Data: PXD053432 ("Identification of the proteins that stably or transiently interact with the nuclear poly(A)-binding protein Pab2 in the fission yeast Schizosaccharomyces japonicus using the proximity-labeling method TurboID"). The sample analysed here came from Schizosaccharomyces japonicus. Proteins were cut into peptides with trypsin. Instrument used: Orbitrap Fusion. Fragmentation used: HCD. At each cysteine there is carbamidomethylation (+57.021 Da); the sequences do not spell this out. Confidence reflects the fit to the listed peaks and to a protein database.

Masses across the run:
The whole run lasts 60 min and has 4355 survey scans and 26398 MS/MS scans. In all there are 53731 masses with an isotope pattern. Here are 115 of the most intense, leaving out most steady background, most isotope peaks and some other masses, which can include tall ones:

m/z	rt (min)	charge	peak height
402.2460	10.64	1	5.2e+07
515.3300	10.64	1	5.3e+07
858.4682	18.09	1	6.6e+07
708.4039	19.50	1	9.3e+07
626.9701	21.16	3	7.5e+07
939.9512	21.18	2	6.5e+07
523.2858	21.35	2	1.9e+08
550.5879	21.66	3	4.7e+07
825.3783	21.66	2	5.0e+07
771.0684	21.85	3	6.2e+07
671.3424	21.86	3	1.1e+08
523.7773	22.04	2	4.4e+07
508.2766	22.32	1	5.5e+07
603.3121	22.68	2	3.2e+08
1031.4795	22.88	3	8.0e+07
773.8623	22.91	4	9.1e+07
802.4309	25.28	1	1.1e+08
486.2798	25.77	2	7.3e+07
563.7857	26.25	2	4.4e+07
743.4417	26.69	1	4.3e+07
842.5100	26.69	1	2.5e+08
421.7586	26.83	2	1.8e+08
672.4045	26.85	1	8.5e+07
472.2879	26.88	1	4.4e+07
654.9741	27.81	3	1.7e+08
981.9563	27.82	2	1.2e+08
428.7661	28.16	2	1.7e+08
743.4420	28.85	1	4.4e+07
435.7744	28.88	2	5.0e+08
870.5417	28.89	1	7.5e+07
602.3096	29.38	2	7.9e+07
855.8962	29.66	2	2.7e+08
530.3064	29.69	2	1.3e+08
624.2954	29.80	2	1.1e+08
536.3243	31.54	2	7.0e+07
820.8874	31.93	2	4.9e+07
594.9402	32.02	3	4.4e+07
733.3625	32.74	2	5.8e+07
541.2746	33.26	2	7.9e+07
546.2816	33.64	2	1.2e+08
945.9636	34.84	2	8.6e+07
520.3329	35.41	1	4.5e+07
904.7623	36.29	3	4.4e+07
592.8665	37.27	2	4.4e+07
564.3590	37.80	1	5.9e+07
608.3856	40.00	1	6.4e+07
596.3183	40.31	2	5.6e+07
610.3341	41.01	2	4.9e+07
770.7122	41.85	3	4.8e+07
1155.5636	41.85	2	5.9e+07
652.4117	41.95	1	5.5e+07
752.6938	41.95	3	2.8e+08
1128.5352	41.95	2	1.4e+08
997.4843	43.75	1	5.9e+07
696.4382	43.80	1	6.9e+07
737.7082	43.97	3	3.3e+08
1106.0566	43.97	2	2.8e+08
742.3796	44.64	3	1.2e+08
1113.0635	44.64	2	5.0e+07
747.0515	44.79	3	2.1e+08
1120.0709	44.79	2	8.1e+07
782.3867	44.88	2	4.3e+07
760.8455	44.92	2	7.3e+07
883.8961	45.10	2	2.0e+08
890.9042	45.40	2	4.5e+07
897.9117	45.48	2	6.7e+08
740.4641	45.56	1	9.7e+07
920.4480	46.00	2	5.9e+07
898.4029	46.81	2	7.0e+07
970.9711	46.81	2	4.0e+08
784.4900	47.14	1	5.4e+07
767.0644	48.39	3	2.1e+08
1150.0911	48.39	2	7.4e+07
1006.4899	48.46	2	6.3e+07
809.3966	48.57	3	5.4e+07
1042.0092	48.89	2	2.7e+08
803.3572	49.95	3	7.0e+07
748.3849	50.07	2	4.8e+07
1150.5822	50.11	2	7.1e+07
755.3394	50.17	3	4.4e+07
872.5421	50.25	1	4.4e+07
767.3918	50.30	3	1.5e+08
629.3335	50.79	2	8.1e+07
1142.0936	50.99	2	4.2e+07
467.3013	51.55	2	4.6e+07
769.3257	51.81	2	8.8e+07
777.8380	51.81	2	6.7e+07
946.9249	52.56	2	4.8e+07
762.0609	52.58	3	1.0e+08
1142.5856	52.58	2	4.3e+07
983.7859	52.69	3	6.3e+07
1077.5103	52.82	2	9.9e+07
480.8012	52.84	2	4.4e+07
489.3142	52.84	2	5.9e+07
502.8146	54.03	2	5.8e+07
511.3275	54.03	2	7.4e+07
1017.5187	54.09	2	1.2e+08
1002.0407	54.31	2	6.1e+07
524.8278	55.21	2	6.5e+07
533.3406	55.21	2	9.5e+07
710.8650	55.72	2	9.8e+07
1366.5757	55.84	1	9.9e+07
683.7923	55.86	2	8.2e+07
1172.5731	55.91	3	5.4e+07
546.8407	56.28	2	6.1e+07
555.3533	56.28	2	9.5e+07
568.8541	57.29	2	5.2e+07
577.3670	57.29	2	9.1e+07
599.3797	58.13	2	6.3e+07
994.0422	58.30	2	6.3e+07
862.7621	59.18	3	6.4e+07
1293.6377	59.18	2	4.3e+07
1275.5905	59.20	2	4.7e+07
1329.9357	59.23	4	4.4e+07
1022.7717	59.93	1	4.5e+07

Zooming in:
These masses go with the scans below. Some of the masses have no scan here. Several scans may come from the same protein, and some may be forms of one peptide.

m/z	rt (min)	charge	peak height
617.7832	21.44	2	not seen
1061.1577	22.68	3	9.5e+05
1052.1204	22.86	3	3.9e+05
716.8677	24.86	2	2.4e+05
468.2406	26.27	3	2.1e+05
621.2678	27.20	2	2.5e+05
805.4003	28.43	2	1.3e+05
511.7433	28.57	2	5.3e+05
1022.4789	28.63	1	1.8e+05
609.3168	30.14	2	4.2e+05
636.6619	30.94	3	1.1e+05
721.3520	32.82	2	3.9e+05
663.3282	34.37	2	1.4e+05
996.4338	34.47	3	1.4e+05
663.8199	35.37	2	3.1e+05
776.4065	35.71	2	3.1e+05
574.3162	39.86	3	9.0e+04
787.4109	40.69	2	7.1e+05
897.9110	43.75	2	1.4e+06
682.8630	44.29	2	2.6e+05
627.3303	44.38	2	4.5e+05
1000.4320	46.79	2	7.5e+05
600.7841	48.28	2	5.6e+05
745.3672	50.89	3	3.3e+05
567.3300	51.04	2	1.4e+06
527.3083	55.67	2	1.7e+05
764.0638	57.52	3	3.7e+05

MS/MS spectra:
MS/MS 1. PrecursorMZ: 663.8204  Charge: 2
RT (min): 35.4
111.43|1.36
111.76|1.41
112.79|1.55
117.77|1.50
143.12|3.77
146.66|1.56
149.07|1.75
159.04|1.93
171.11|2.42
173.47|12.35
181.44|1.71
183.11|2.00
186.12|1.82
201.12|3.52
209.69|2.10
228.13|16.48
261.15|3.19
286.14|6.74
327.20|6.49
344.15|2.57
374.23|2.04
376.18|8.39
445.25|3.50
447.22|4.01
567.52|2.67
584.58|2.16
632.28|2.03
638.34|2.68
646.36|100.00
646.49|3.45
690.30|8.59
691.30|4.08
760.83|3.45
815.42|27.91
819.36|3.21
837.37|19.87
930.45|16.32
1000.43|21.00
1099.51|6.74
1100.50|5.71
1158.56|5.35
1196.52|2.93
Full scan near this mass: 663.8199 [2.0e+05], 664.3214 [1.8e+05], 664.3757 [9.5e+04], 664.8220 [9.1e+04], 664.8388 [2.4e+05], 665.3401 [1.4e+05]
Plausible peptides: {"LNVYFNEAN(+0.98)GGK": "near certain"}
Source protein: Tubulin beta chain (nda3, B6K5M7)
Assigned peaks:
mz,ion
186.12,y2-18
228.13,b2
261.15,y3
327.20,b3
376.18,y4
447.22,y5
690.30,y7
819.36,y8-18
837.37,y8
1000.43,y9
1099.51,y10
1196.52,y11-17

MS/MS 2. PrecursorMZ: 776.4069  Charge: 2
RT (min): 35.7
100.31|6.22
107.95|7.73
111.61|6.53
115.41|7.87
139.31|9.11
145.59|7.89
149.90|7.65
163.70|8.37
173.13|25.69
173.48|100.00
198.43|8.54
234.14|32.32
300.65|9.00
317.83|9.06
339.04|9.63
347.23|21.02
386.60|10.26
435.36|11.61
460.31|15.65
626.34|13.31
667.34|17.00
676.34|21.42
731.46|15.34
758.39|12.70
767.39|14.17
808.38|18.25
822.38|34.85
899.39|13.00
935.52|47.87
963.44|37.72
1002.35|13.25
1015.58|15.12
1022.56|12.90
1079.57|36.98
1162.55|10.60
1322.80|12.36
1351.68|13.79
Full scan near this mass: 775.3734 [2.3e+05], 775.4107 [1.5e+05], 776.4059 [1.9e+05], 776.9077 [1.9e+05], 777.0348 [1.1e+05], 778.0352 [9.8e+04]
Plausible peptides: {"SLGGGTGSGM(+15.99)GTLLLSK": "near certain"}
Source protein: Tubulin beta chain (nda3, B6K5M7)
Assigned peaks:
mz,ion
173.13,a2
234.14,y2
347.23,y3
460.31,y4
667.34,y15-18^2
676.34,y15^2
731.46,y7
767.39,parent-18^2
935.52,y9
1015.58,y11-64
1022.56,y10
1079.57,y11
1351.68,y15

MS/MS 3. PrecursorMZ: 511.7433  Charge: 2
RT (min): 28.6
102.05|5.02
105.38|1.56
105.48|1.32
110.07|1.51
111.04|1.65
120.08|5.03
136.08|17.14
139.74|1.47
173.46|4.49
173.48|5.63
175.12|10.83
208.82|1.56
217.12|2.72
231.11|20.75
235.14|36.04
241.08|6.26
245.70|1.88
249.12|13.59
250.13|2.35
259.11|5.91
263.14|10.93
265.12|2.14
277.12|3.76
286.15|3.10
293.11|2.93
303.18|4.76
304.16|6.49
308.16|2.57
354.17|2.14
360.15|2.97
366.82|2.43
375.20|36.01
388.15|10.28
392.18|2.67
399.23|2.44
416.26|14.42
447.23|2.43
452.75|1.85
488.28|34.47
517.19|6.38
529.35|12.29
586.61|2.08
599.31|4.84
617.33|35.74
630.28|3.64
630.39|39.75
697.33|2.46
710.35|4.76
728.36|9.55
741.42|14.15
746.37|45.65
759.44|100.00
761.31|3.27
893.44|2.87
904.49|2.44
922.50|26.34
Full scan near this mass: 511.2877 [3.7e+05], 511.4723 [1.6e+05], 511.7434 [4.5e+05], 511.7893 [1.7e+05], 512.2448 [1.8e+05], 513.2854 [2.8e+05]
Plausible peptides: {"EFEELAER": "near certain"}
Source protein: Uncharacterized protein (smp4, B6JWL2)
Assigned peaks:
mz,ion
102.05,a1
120.08,Imm-F
175.12,y1
249.12,a2
259.11,b2-18
277.12,b2
286.15,y2-18
304.16,y2
375.20,y3
388.15,b3-18
447.23,y7^2
488.28,y4
517.19,b4-18
599.31,y5-18
617.33,y5
630.28,b5-18
728.36,y6-18
746.37,y6
893.44,y7
Probably mixed in: VYETIIQR, 2+, precursor 511.29. Ions: b2 263.14, y2 303.18, b3 392.18, y3 416.26, y4 529.35, y5 630.39, y6 759.44, y7 922.50

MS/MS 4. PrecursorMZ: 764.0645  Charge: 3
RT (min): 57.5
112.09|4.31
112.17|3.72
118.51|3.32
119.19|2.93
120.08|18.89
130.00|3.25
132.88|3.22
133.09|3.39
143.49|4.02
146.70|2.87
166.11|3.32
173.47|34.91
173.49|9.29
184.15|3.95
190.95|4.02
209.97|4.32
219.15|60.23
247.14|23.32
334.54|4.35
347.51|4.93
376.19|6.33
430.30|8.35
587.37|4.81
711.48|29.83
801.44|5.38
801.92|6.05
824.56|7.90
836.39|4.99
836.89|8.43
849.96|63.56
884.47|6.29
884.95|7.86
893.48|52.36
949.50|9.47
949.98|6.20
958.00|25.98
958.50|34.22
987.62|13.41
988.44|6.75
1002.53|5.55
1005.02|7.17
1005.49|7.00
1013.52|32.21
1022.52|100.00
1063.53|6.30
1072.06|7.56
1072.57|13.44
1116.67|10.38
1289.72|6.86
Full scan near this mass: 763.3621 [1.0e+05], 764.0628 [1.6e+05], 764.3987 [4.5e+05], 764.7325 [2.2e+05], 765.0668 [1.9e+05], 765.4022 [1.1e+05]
Plausible peptides: {"FVEESPSFNHEYLPIAGLLK": "near certain"}
Source protein: aspartate transaminase (caa1, B6K3W4)
Assigned peaks:
mz,ion
120.08,Imm-F
219.15,a2
247.14,b2
376.19,b3
430.30,y4
711.48,y7
801.44,y14^2
824.56,y8
849.96,y15^2
884.47,y16-18^2
893.48,y16^2
958.00,y17^2
958.50,y17^2 M+1
987.62,y9
1013.52,y18-18^2
1022.52,y18^2
1063.53,b19-18^2
1072.06,y19^2
1072.57,y19^2 M+1
1116.67,y10

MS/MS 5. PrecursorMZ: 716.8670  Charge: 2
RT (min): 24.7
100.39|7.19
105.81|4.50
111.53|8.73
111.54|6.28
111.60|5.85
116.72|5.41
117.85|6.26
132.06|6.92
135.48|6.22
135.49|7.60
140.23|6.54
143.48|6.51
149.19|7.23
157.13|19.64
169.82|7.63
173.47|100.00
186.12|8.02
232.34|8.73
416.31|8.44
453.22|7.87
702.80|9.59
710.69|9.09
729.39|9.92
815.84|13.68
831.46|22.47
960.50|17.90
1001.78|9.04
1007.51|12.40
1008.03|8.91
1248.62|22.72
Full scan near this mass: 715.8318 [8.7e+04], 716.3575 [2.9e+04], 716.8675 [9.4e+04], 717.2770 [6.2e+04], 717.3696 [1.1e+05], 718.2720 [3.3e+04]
Plausible peptides: {"AIGSGSEGAQSELVK": "toss-up"}
Source protein: Proteasome subunit alpha type (pup2, B6K5H3), if the peptide is right
Assigned peaks:
mz,ion
157.13,a2
831.46,y8
960.50,y9
1248.62,y13

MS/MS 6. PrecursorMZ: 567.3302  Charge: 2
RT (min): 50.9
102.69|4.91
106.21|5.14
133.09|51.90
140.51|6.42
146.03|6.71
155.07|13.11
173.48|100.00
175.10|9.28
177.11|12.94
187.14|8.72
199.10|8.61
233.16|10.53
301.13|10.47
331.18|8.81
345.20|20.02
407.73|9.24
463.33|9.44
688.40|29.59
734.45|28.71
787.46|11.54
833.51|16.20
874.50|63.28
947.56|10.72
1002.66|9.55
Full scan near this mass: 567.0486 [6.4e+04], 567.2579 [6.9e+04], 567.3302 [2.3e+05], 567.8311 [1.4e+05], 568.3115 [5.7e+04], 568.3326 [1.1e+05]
Plausible peptides: none found

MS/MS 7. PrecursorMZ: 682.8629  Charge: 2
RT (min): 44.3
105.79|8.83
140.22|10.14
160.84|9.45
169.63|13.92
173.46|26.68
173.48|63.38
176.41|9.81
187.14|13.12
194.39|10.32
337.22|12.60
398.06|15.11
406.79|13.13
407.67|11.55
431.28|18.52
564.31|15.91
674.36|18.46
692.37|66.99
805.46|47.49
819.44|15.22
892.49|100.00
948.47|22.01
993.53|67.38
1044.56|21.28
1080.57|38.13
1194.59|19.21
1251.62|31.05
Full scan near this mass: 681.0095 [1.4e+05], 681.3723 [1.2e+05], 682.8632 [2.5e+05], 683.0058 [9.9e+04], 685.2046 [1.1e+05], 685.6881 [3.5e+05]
Plausible peptides: {"IGNSTSIQEIFR": "near certain"}
Source protein: Tubulin beta chain (nda3, B6K5M7)
Assigned peaks:
mz,ion
564.31,y4
674.36,parent-17^2
692.37,y5
805.46,y6
892.49,y7
993.53,y8
1080.57,y9
1194.59,y10
1251.62,y11

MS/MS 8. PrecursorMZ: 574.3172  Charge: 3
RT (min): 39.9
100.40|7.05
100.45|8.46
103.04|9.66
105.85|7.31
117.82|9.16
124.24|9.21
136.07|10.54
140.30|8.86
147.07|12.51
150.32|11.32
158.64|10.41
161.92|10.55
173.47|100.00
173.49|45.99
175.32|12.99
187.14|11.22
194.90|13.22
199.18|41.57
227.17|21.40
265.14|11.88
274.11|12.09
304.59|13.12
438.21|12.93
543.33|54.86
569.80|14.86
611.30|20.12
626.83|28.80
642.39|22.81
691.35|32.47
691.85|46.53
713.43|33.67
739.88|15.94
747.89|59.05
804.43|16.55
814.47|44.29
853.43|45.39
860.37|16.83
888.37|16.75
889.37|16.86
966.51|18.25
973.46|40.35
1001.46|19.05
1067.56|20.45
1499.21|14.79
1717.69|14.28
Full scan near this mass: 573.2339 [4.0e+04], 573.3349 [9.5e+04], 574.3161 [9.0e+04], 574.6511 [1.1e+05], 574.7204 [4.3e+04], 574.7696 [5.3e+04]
Plausible peptides: {"LLIENATIELNHGQR": "near certain"}
Source protein: Ribosome biogenesis ATPase (SJAG_00599, B6JW30)
Assigned peaks:
mz,ion
199.18,a2
227.17,b2
569.80,y10^2
611.30,y5
626.83,y11^2
691.35,y12^2
691.85,y12^2 M+1
747.89,y13^2
804.43,y14^2
853.43,y7
966.51,y8
1067.56,y9
Probably mixed in: YGITAVPTLGR, 2+, precursor 574.33. Ions: y5 543.33, y6 642.39, y7 713.43, y8 814.47

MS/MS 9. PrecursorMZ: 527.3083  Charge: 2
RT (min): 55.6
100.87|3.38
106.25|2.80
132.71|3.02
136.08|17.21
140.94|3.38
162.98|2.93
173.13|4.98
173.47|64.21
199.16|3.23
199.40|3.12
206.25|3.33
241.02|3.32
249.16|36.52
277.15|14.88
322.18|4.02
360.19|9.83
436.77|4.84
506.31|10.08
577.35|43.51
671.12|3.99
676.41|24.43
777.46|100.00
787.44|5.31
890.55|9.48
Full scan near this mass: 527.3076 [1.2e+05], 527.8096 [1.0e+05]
Plausible peptides: {"YLTVAALFR": "near certain"}
Source protein: Tubulin beta chain (nda3, B6K5M7)
Assigned peaks:
mz,ion
136.08,Imm-Y
249.16,a2
277.15,b2
322.18,y2
360.19,b3-18
436.77,y8-18^2
506.31,y4
577.35,y5
676.41,y6
777.46,y7
890.55,y8

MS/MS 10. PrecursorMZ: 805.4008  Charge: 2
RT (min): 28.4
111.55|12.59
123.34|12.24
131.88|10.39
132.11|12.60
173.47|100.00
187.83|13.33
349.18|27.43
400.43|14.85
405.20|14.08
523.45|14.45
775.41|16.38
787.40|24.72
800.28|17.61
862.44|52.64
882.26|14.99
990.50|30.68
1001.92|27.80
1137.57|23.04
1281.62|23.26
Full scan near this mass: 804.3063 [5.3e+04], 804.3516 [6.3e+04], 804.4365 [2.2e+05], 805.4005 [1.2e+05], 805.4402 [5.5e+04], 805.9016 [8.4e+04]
Plausible peptides: {"LSQGSFQSGLQQSSR": "very likely"}
Source protein: Cytokinesis protein Cyk3 (cyk3, B6K430)
Assigned peaks:
mz,ion
349.18,y3
775.41,y7
862.44,y8
990.50,y9
1137.57,y10
1281.62,y12

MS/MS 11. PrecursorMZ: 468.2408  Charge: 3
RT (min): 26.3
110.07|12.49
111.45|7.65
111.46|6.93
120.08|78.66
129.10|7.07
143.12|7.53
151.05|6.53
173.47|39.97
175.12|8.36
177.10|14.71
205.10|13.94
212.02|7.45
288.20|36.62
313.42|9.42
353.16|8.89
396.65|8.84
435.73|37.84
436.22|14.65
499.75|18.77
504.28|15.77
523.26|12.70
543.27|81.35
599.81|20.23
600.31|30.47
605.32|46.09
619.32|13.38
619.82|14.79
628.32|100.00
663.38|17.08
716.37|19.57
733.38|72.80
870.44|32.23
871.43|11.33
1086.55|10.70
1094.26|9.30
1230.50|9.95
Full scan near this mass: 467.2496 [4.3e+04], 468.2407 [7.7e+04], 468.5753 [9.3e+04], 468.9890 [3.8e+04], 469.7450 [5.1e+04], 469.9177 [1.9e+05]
Plausible peptides: {"FGLSGAHQTSEIR": "near certain"}
Source protein: Ribosome biogenesis ATPase (SJAG_00599, B6JW30)
Assigned peaks:
mz,ion
110.07,Imm-H
120.08,Imm-F
175.12,y1
177.10,a2
205.10,b2
288.20,y2
353.16,internal SGAH
435.73,y7^2
499.75,y9^2
504.28,y4
543.27,y10^2
599.81,y11^2
605.32,y5
619.32,y12-18^2
619.82,y12-18^2 M+1
628.32,y12^2
733.38,y6
870.44,y7

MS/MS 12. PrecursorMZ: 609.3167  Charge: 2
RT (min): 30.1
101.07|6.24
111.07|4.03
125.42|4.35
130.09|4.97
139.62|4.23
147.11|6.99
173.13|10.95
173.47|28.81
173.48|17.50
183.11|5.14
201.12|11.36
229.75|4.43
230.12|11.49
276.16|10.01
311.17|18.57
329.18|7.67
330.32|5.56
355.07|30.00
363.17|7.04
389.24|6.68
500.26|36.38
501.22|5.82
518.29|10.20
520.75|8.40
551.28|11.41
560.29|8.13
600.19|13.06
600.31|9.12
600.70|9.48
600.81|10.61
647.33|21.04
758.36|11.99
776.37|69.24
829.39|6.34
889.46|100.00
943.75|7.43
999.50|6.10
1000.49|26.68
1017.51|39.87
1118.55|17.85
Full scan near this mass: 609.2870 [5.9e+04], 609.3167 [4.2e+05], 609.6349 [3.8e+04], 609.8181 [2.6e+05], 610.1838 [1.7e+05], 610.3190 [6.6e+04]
Plausible peptides: {"VTQIEEEIEK": "near certain"}
Source protein: Ribosome biogenesis ATPase (SJAG_00599, B6JW30)
Assigned peaks:
mz,ion
101.07,Imm-Q
130.09,y1-17
147.11,y1
173.13,a2
183.11,b2-18
201.12,b2
230.12,internal TQ
276.16,y2
311.17,b3-18
329.18,b3
389.24,y3
500.26,y8-18^2
501.22,internal IEEE
518.29,y4
551.28,y9-17^2
600.31,parent-18^2
600.81,parent-17^2
647.33,y5
758.36,y6-18
776.37,y6
829.39,b7
889.46,y7
999.50,y8-18
1000.49,y8-17
1017.51,y8
1118.55,y9

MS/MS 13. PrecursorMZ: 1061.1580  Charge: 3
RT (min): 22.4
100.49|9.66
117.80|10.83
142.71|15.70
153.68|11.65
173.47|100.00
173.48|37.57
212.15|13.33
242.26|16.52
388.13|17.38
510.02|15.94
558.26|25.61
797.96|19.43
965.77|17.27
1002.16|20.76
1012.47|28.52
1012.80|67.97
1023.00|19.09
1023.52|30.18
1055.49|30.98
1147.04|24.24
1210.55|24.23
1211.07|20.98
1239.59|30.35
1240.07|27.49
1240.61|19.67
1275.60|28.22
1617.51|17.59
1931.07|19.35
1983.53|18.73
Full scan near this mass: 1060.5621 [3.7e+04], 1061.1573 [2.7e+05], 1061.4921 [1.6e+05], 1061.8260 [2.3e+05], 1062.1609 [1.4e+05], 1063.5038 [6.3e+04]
Plausible peptides: no peptide assigned

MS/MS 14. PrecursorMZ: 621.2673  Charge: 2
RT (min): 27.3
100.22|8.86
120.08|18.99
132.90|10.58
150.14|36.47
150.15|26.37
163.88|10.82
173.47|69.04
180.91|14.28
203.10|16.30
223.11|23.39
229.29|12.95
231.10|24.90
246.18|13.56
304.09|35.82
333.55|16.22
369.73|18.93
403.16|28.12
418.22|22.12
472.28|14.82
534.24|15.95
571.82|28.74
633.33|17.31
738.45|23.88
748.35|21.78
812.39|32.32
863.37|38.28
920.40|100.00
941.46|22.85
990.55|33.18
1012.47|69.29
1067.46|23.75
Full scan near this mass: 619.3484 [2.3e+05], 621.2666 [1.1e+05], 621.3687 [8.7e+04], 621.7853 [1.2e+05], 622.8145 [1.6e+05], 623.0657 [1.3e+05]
Plausible peptides: {"SSFGDDELESR": "near certain"}
Source protein: SNARE Bet1 (bet1, B6JZQ8)
Assigned peaks:
mz,ion
120.08,Imm-F
534.24,y9^2
633.33,y5
748.35,y6
863.37,y7
920.40,y8
1067.46,y9

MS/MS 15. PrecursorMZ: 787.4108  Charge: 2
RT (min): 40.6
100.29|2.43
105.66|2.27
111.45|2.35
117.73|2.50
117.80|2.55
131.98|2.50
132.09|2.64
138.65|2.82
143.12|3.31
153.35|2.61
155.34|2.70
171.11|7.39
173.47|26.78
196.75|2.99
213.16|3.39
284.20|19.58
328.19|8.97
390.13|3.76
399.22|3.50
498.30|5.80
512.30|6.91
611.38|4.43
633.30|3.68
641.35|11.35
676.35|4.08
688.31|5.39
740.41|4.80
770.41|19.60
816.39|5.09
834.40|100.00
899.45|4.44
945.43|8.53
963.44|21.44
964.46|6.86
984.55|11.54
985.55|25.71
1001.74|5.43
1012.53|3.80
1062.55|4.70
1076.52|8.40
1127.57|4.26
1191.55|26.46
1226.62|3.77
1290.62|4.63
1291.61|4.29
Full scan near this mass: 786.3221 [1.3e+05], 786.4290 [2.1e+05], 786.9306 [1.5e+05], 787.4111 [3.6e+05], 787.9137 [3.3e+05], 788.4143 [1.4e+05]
Plausible peptides: {"AVLVDLEPGTM(+15.99)DAVK": "very likely"}
Source protein: Tubulin beta chain (nda3, B6K5M7)
Assigned peaks:
mz,ion
143.12,a2
171.11,b2
213.16,internal VL
284.20,b3
328.19,internal LVD
498.30,b5
611.38,b6
740.41,b7
770.41,y8-64
816.39,y8-18
834.40,y8
899.45,y9-64
945.43,y9-18
963.44,y9
1012.53,y10-64
1076.52,y10
1191.55,y11
1226.62,y12-64
1290.62,y12

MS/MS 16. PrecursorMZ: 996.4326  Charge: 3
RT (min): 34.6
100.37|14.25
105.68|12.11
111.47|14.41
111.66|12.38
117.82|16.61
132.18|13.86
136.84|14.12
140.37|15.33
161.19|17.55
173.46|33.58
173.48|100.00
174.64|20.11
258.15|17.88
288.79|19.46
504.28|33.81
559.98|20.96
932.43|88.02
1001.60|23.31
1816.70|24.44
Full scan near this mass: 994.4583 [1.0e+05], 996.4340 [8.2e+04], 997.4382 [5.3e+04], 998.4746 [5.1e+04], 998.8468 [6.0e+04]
Plausible peptides: unidentified

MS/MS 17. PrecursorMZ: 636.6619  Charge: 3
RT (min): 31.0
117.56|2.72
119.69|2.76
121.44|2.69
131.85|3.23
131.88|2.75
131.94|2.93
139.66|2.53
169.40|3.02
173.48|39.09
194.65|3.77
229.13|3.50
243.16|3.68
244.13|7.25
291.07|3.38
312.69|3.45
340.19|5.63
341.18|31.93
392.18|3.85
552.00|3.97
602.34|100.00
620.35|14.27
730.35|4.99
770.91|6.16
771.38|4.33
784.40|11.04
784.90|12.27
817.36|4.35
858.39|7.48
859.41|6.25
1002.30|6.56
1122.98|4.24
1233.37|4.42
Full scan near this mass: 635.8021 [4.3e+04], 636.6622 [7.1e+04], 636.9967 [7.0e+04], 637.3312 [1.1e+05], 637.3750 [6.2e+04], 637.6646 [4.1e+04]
Plausible peptides: {"RDTEEVQKEPELLPPQ": "very likely"}
Source protein: Uncharacterized protein (smp4, B6JWL2)
Assigned peaks:
mz,ion
244.13,y2
341.18,y3
730.35,b6
784.40,b13^2
784.90,b13^2 M+1
858.39,b7

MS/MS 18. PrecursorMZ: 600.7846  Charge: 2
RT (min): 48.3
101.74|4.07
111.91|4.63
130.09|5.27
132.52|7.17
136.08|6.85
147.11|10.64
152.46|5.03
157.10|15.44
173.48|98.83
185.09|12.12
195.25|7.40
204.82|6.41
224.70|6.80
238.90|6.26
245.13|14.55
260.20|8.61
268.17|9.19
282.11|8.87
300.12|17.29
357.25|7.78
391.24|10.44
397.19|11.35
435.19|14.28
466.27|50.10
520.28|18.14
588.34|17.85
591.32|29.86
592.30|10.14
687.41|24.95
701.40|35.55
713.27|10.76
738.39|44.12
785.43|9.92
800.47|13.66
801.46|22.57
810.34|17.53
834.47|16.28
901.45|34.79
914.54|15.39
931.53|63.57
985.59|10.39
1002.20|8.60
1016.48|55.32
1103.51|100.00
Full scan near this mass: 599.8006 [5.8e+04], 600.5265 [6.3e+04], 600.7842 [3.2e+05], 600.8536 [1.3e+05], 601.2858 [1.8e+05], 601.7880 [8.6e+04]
Plausible peptides: {"PSDYFAEMLK": "near certain"}
Source protein: rRNA processing protein Ebp2 (ebp2, B6K460)
Assigned peaks:
mz,ion
130.09,y1-17
136.08,Imm-Y
147.11,y1
157.10,a2
185.09,b2
260.20,y2
282.11,b3-18
300.12,b3
391.24,y3
520.28,y4
591.32,y5
738.39,y6
810.34,b7
901.45,y7
1016.48,y8
1103.51,y9

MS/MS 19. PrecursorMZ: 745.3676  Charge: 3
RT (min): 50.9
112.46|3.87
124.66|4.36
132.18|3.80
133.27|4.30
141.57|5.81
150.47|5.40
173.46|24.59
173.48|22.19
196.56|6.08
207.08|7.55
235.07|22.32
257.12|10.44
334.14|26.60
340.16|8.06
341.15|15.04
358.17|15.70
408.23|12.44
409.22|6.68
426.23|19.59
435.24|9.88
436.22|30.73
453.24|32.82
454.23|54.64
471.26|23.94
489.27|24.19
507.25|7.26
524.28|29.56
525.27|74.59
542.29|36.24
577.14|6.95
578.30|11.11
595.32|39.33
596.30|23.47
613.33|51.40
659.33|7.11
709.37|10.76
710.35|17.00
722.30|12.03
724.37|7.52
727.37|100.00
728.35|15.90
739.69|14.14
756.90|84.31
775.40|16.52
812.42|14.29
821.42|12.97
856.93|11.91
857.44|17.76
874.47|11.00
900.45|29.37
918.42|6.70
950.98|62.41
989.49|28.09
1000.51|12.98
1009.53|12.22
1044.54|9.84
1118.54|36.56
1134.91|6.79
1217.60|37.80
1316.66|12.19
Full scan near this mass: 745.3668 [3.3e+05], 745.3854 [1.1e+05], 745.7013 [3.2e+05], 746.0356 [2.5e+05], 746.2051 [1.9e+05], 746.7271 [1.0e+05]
Plausible peptides: {"M(+15.99)SVTSAEPVVVEDVEDDLKR": "near certain"}
Source protein: rRNA processing protein Ebp2 (ebp2, B6K460)
Assigned peaks:
mz,ion
207.08,a2
235.07,b2
334.14,b3
722.30,b7
739.69,parent-17^3
756.90,y13^2
775.40,y6
812.42,y14-18^2
821.42,y14^2
856.93,y15^2
857.44,y7-17
874.47,y7
900.45,y16^2
918.42,b9
950.98,y17^2
989.49,y8
1000.51,y18^2
1118.54,y9
1217.60,y10
1316.66,y11

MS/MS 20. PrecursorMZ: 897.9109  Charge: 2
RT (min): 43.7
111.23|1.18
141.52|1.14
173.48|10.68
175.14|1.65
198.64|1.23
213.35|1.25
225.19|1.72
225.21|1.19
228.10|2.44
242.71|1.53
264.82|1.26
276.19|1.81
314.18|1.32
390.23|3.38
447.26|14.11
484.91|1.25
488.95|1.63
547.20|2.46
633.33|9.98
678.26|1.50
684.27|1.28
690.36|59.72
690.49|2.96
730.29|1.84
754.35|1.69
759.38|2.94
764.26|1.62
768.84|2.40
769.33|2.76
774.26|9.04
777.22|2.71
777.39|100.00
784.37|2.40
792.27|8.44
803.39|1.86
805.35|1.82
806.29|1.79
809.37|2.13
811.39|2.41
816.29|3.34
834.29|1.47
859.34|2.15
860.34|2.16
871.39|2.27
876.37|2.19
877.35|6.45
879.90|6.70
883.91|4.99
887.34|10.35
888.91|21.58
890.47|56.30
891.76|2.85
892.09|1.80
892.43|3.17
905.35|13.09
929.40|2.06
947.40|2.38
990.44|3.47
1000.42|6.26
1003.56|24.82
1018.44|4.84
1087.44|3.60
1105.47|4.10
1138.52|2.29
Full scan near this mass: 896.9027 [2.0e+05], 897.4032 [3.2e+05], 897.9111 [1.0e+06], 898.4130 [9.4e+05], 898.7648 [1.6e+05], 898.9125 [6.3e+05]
Plausible peptides: no reliable match

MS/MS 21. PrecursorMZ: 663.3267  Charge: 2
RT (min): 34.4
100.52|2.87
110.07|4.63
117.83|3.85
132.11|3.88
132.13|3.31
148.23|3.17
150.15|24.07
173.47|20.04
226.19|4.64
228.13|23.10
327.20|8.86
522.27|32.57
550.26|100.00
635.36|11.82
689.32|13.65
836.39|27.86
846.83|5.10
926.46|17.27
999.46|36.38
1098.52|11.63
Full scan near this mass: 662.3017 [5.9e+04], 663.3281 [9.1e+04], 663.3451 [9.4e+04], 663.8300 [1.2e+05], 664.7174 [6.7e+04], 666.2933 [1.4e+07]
Relative to scan 1, the neutral mass is about 0.99 Da lighter. Shared peaks include scan 1's b2 and b3. Shifted by that mass: scan 1's y7 to 689.32, y8 to 836.39, y9 to 999.46, y10 to 1098.52.
Plausible peptides: {"LNVYFNEANGGK": "very likely"}
Source protein: Tubulin beta chain (nda3, B6K5M7)
Assigned peaks:
mz,ion
228.13,b2
327.20,b3
689.32,y7
836.39,y8
999.46,y9
1098.52,y10

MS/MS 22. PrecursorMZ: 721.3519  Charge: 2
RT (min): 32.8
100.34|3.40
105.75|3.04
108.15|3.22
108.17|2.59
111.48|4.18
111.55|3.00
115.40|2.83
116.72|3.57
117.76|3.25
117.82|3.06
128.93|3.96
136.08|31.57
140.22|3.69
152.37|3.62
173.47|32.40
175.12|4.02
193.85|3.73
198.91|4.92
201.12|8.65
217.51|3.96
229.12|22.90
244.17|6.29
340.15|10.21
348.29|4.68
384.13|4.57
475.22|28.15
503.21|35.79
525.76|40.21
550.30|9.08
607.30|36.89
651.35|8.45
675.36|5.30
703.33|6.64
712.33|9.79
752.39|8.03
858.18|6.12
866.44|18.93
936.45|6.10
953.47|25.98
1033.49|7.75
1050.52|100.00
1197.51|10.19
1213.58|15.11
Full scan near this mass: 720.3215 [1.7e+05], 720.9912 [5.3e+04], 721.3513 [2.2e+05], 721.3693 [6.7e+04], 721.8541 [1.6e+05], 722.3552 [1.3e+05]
Plausible peptides: {"VEYPSNTTFVER": "near certain"}
Source protein: rRNA processing protein Ebp2 (ebp2, B6K460)
Assigned peaks:
mz,ion
136.08,Imm-Y
175.12,y1
201.12,a2
229.12,b2
525.76,y9^2
550.30,y4
607.30,y10^2
651.35,y5
752.39,y6
866.44,y7
936.45,y8-17
953.47,y8
1033.49,y9-17
1050.52,y9
1213.58,y10

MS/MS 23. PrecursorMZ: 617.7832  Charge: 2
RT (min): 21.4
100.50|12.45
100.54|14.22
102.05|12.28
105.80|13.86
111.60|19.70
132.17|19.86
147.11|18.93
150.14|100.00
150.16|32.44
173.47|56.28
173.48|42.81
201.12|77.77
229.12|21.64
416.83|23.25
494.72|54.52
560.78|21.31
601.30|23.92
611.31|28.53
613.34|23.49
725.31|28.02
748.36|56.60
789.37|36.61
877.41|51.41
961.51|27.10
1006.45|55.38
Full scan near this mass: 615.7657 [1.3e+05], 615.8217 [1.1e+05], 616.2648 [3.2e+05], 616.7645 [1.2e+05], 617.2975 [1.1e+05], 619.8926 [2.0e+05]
Plausible peptides: {"DLEEHDTTFK": "near certain"}
Source protein: Ribosome biogenesis ATPase (SJAG_00599, B6JW30)
Assigned peaks:
mz,ion
147.11,y1
201.12,a2
229.12,b2
494.72,y8-18^2
611.31,y5
748.36,y6
877.41,y7
1006.45,y8

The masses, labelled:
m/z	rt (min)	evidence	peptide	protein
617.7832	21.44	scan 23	DLEEHDTTFK	Ribosome biogenesis ATPase (B6JW30)
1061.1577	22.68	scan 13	unlabelled	-
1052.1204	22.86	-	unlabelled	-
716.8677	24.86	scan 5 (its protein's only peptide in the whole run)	AIGSGSEGAQSELVK (uncertain)	pup2, if the peptide is right (rests on one peptide)
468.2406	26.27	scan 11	FGLSGAHQTSEIR	Ribosome biogenesis ATPase (B6JW30)
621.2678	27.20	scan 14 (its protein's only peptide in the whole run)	SSFGDDELESR	bet1 (rests on one peptide)
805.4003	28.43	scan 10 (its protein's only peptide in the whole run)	LSQGSFQSGLQQSSR	cyk3 (rests on one peptide)
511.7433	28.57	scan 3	EFEELAER	smp4
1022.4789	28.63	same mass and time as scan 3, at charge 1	EFEELAER	smp4
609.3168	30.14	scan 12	VTQIEEEIEK	Ribosome biogenesis ATPase (B6JW30)
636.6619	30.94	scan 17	RDTEEVQKEPELLPPQ	smp4
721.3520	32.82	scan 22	VEYPSNTTFVER	ebp2
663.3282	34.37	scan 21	LNVYFNEANGGK	nda3
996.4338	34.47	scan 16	unlabelled	-
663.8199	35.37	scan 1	LNVYFNEAN(+0.98)GGK	nda3
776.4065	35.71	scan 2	SLGGGTGSGM(+15.99)GTLLLSK	nda3
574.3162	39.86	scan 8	LLIENATIELNHGQR	Ribosome biogenesis ATPase (B6JW30)
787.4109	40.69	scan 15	AVLVDLEPGTM(+15.99)DAVK	nda3
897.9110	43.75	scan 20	unlabelled	-
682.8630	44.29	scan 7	IGNSTSIQEIFR	nda3
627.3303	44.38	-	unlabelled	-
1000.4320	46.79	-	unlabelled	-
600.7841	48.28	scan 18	PSDYFAEMLK	ebp2
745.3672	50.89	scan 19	M(+15.99)SVTSAEPVVVEDVEDDLKR	ebp2
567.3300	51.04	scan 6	unlabelled	-
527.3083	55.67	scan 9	YLTVAALFR	nda3
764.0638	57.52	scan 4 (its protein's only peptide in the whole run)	FVEESPSFNHEYLPIAGLLK	caa1 (rests on one peptide)

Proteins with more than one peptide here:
- Scans 1, 2, 7, 9, 15 and 21: 5 peptides of Tubulin beta chain (nda3, B6K5M7). These scans cover residues 47-58, 63-77, 138-154, 310-318 and 368-379 of its 448 residues.
- Scans 3 and 17: 2 peptides of Uncharacterized protein (smp4, B6JWL2). These scans cover residues 42-49 and 57-72 of its 72 residues.
- Scans 8, 11, 12 and 23: 4 peptides of Ribosome biogenesis ATPase (SJAG_00599, B6JW30). These scans cover residues 91-105, 162-171, 501-513 and 606-615 of its 620 residues.
- Scans 18, 19 and 22: 3 peptides of rRNA processing protein Ebp2 (ebp2, B6K460). These scans cover residues 115-146 and 175-184 of its 341 residues.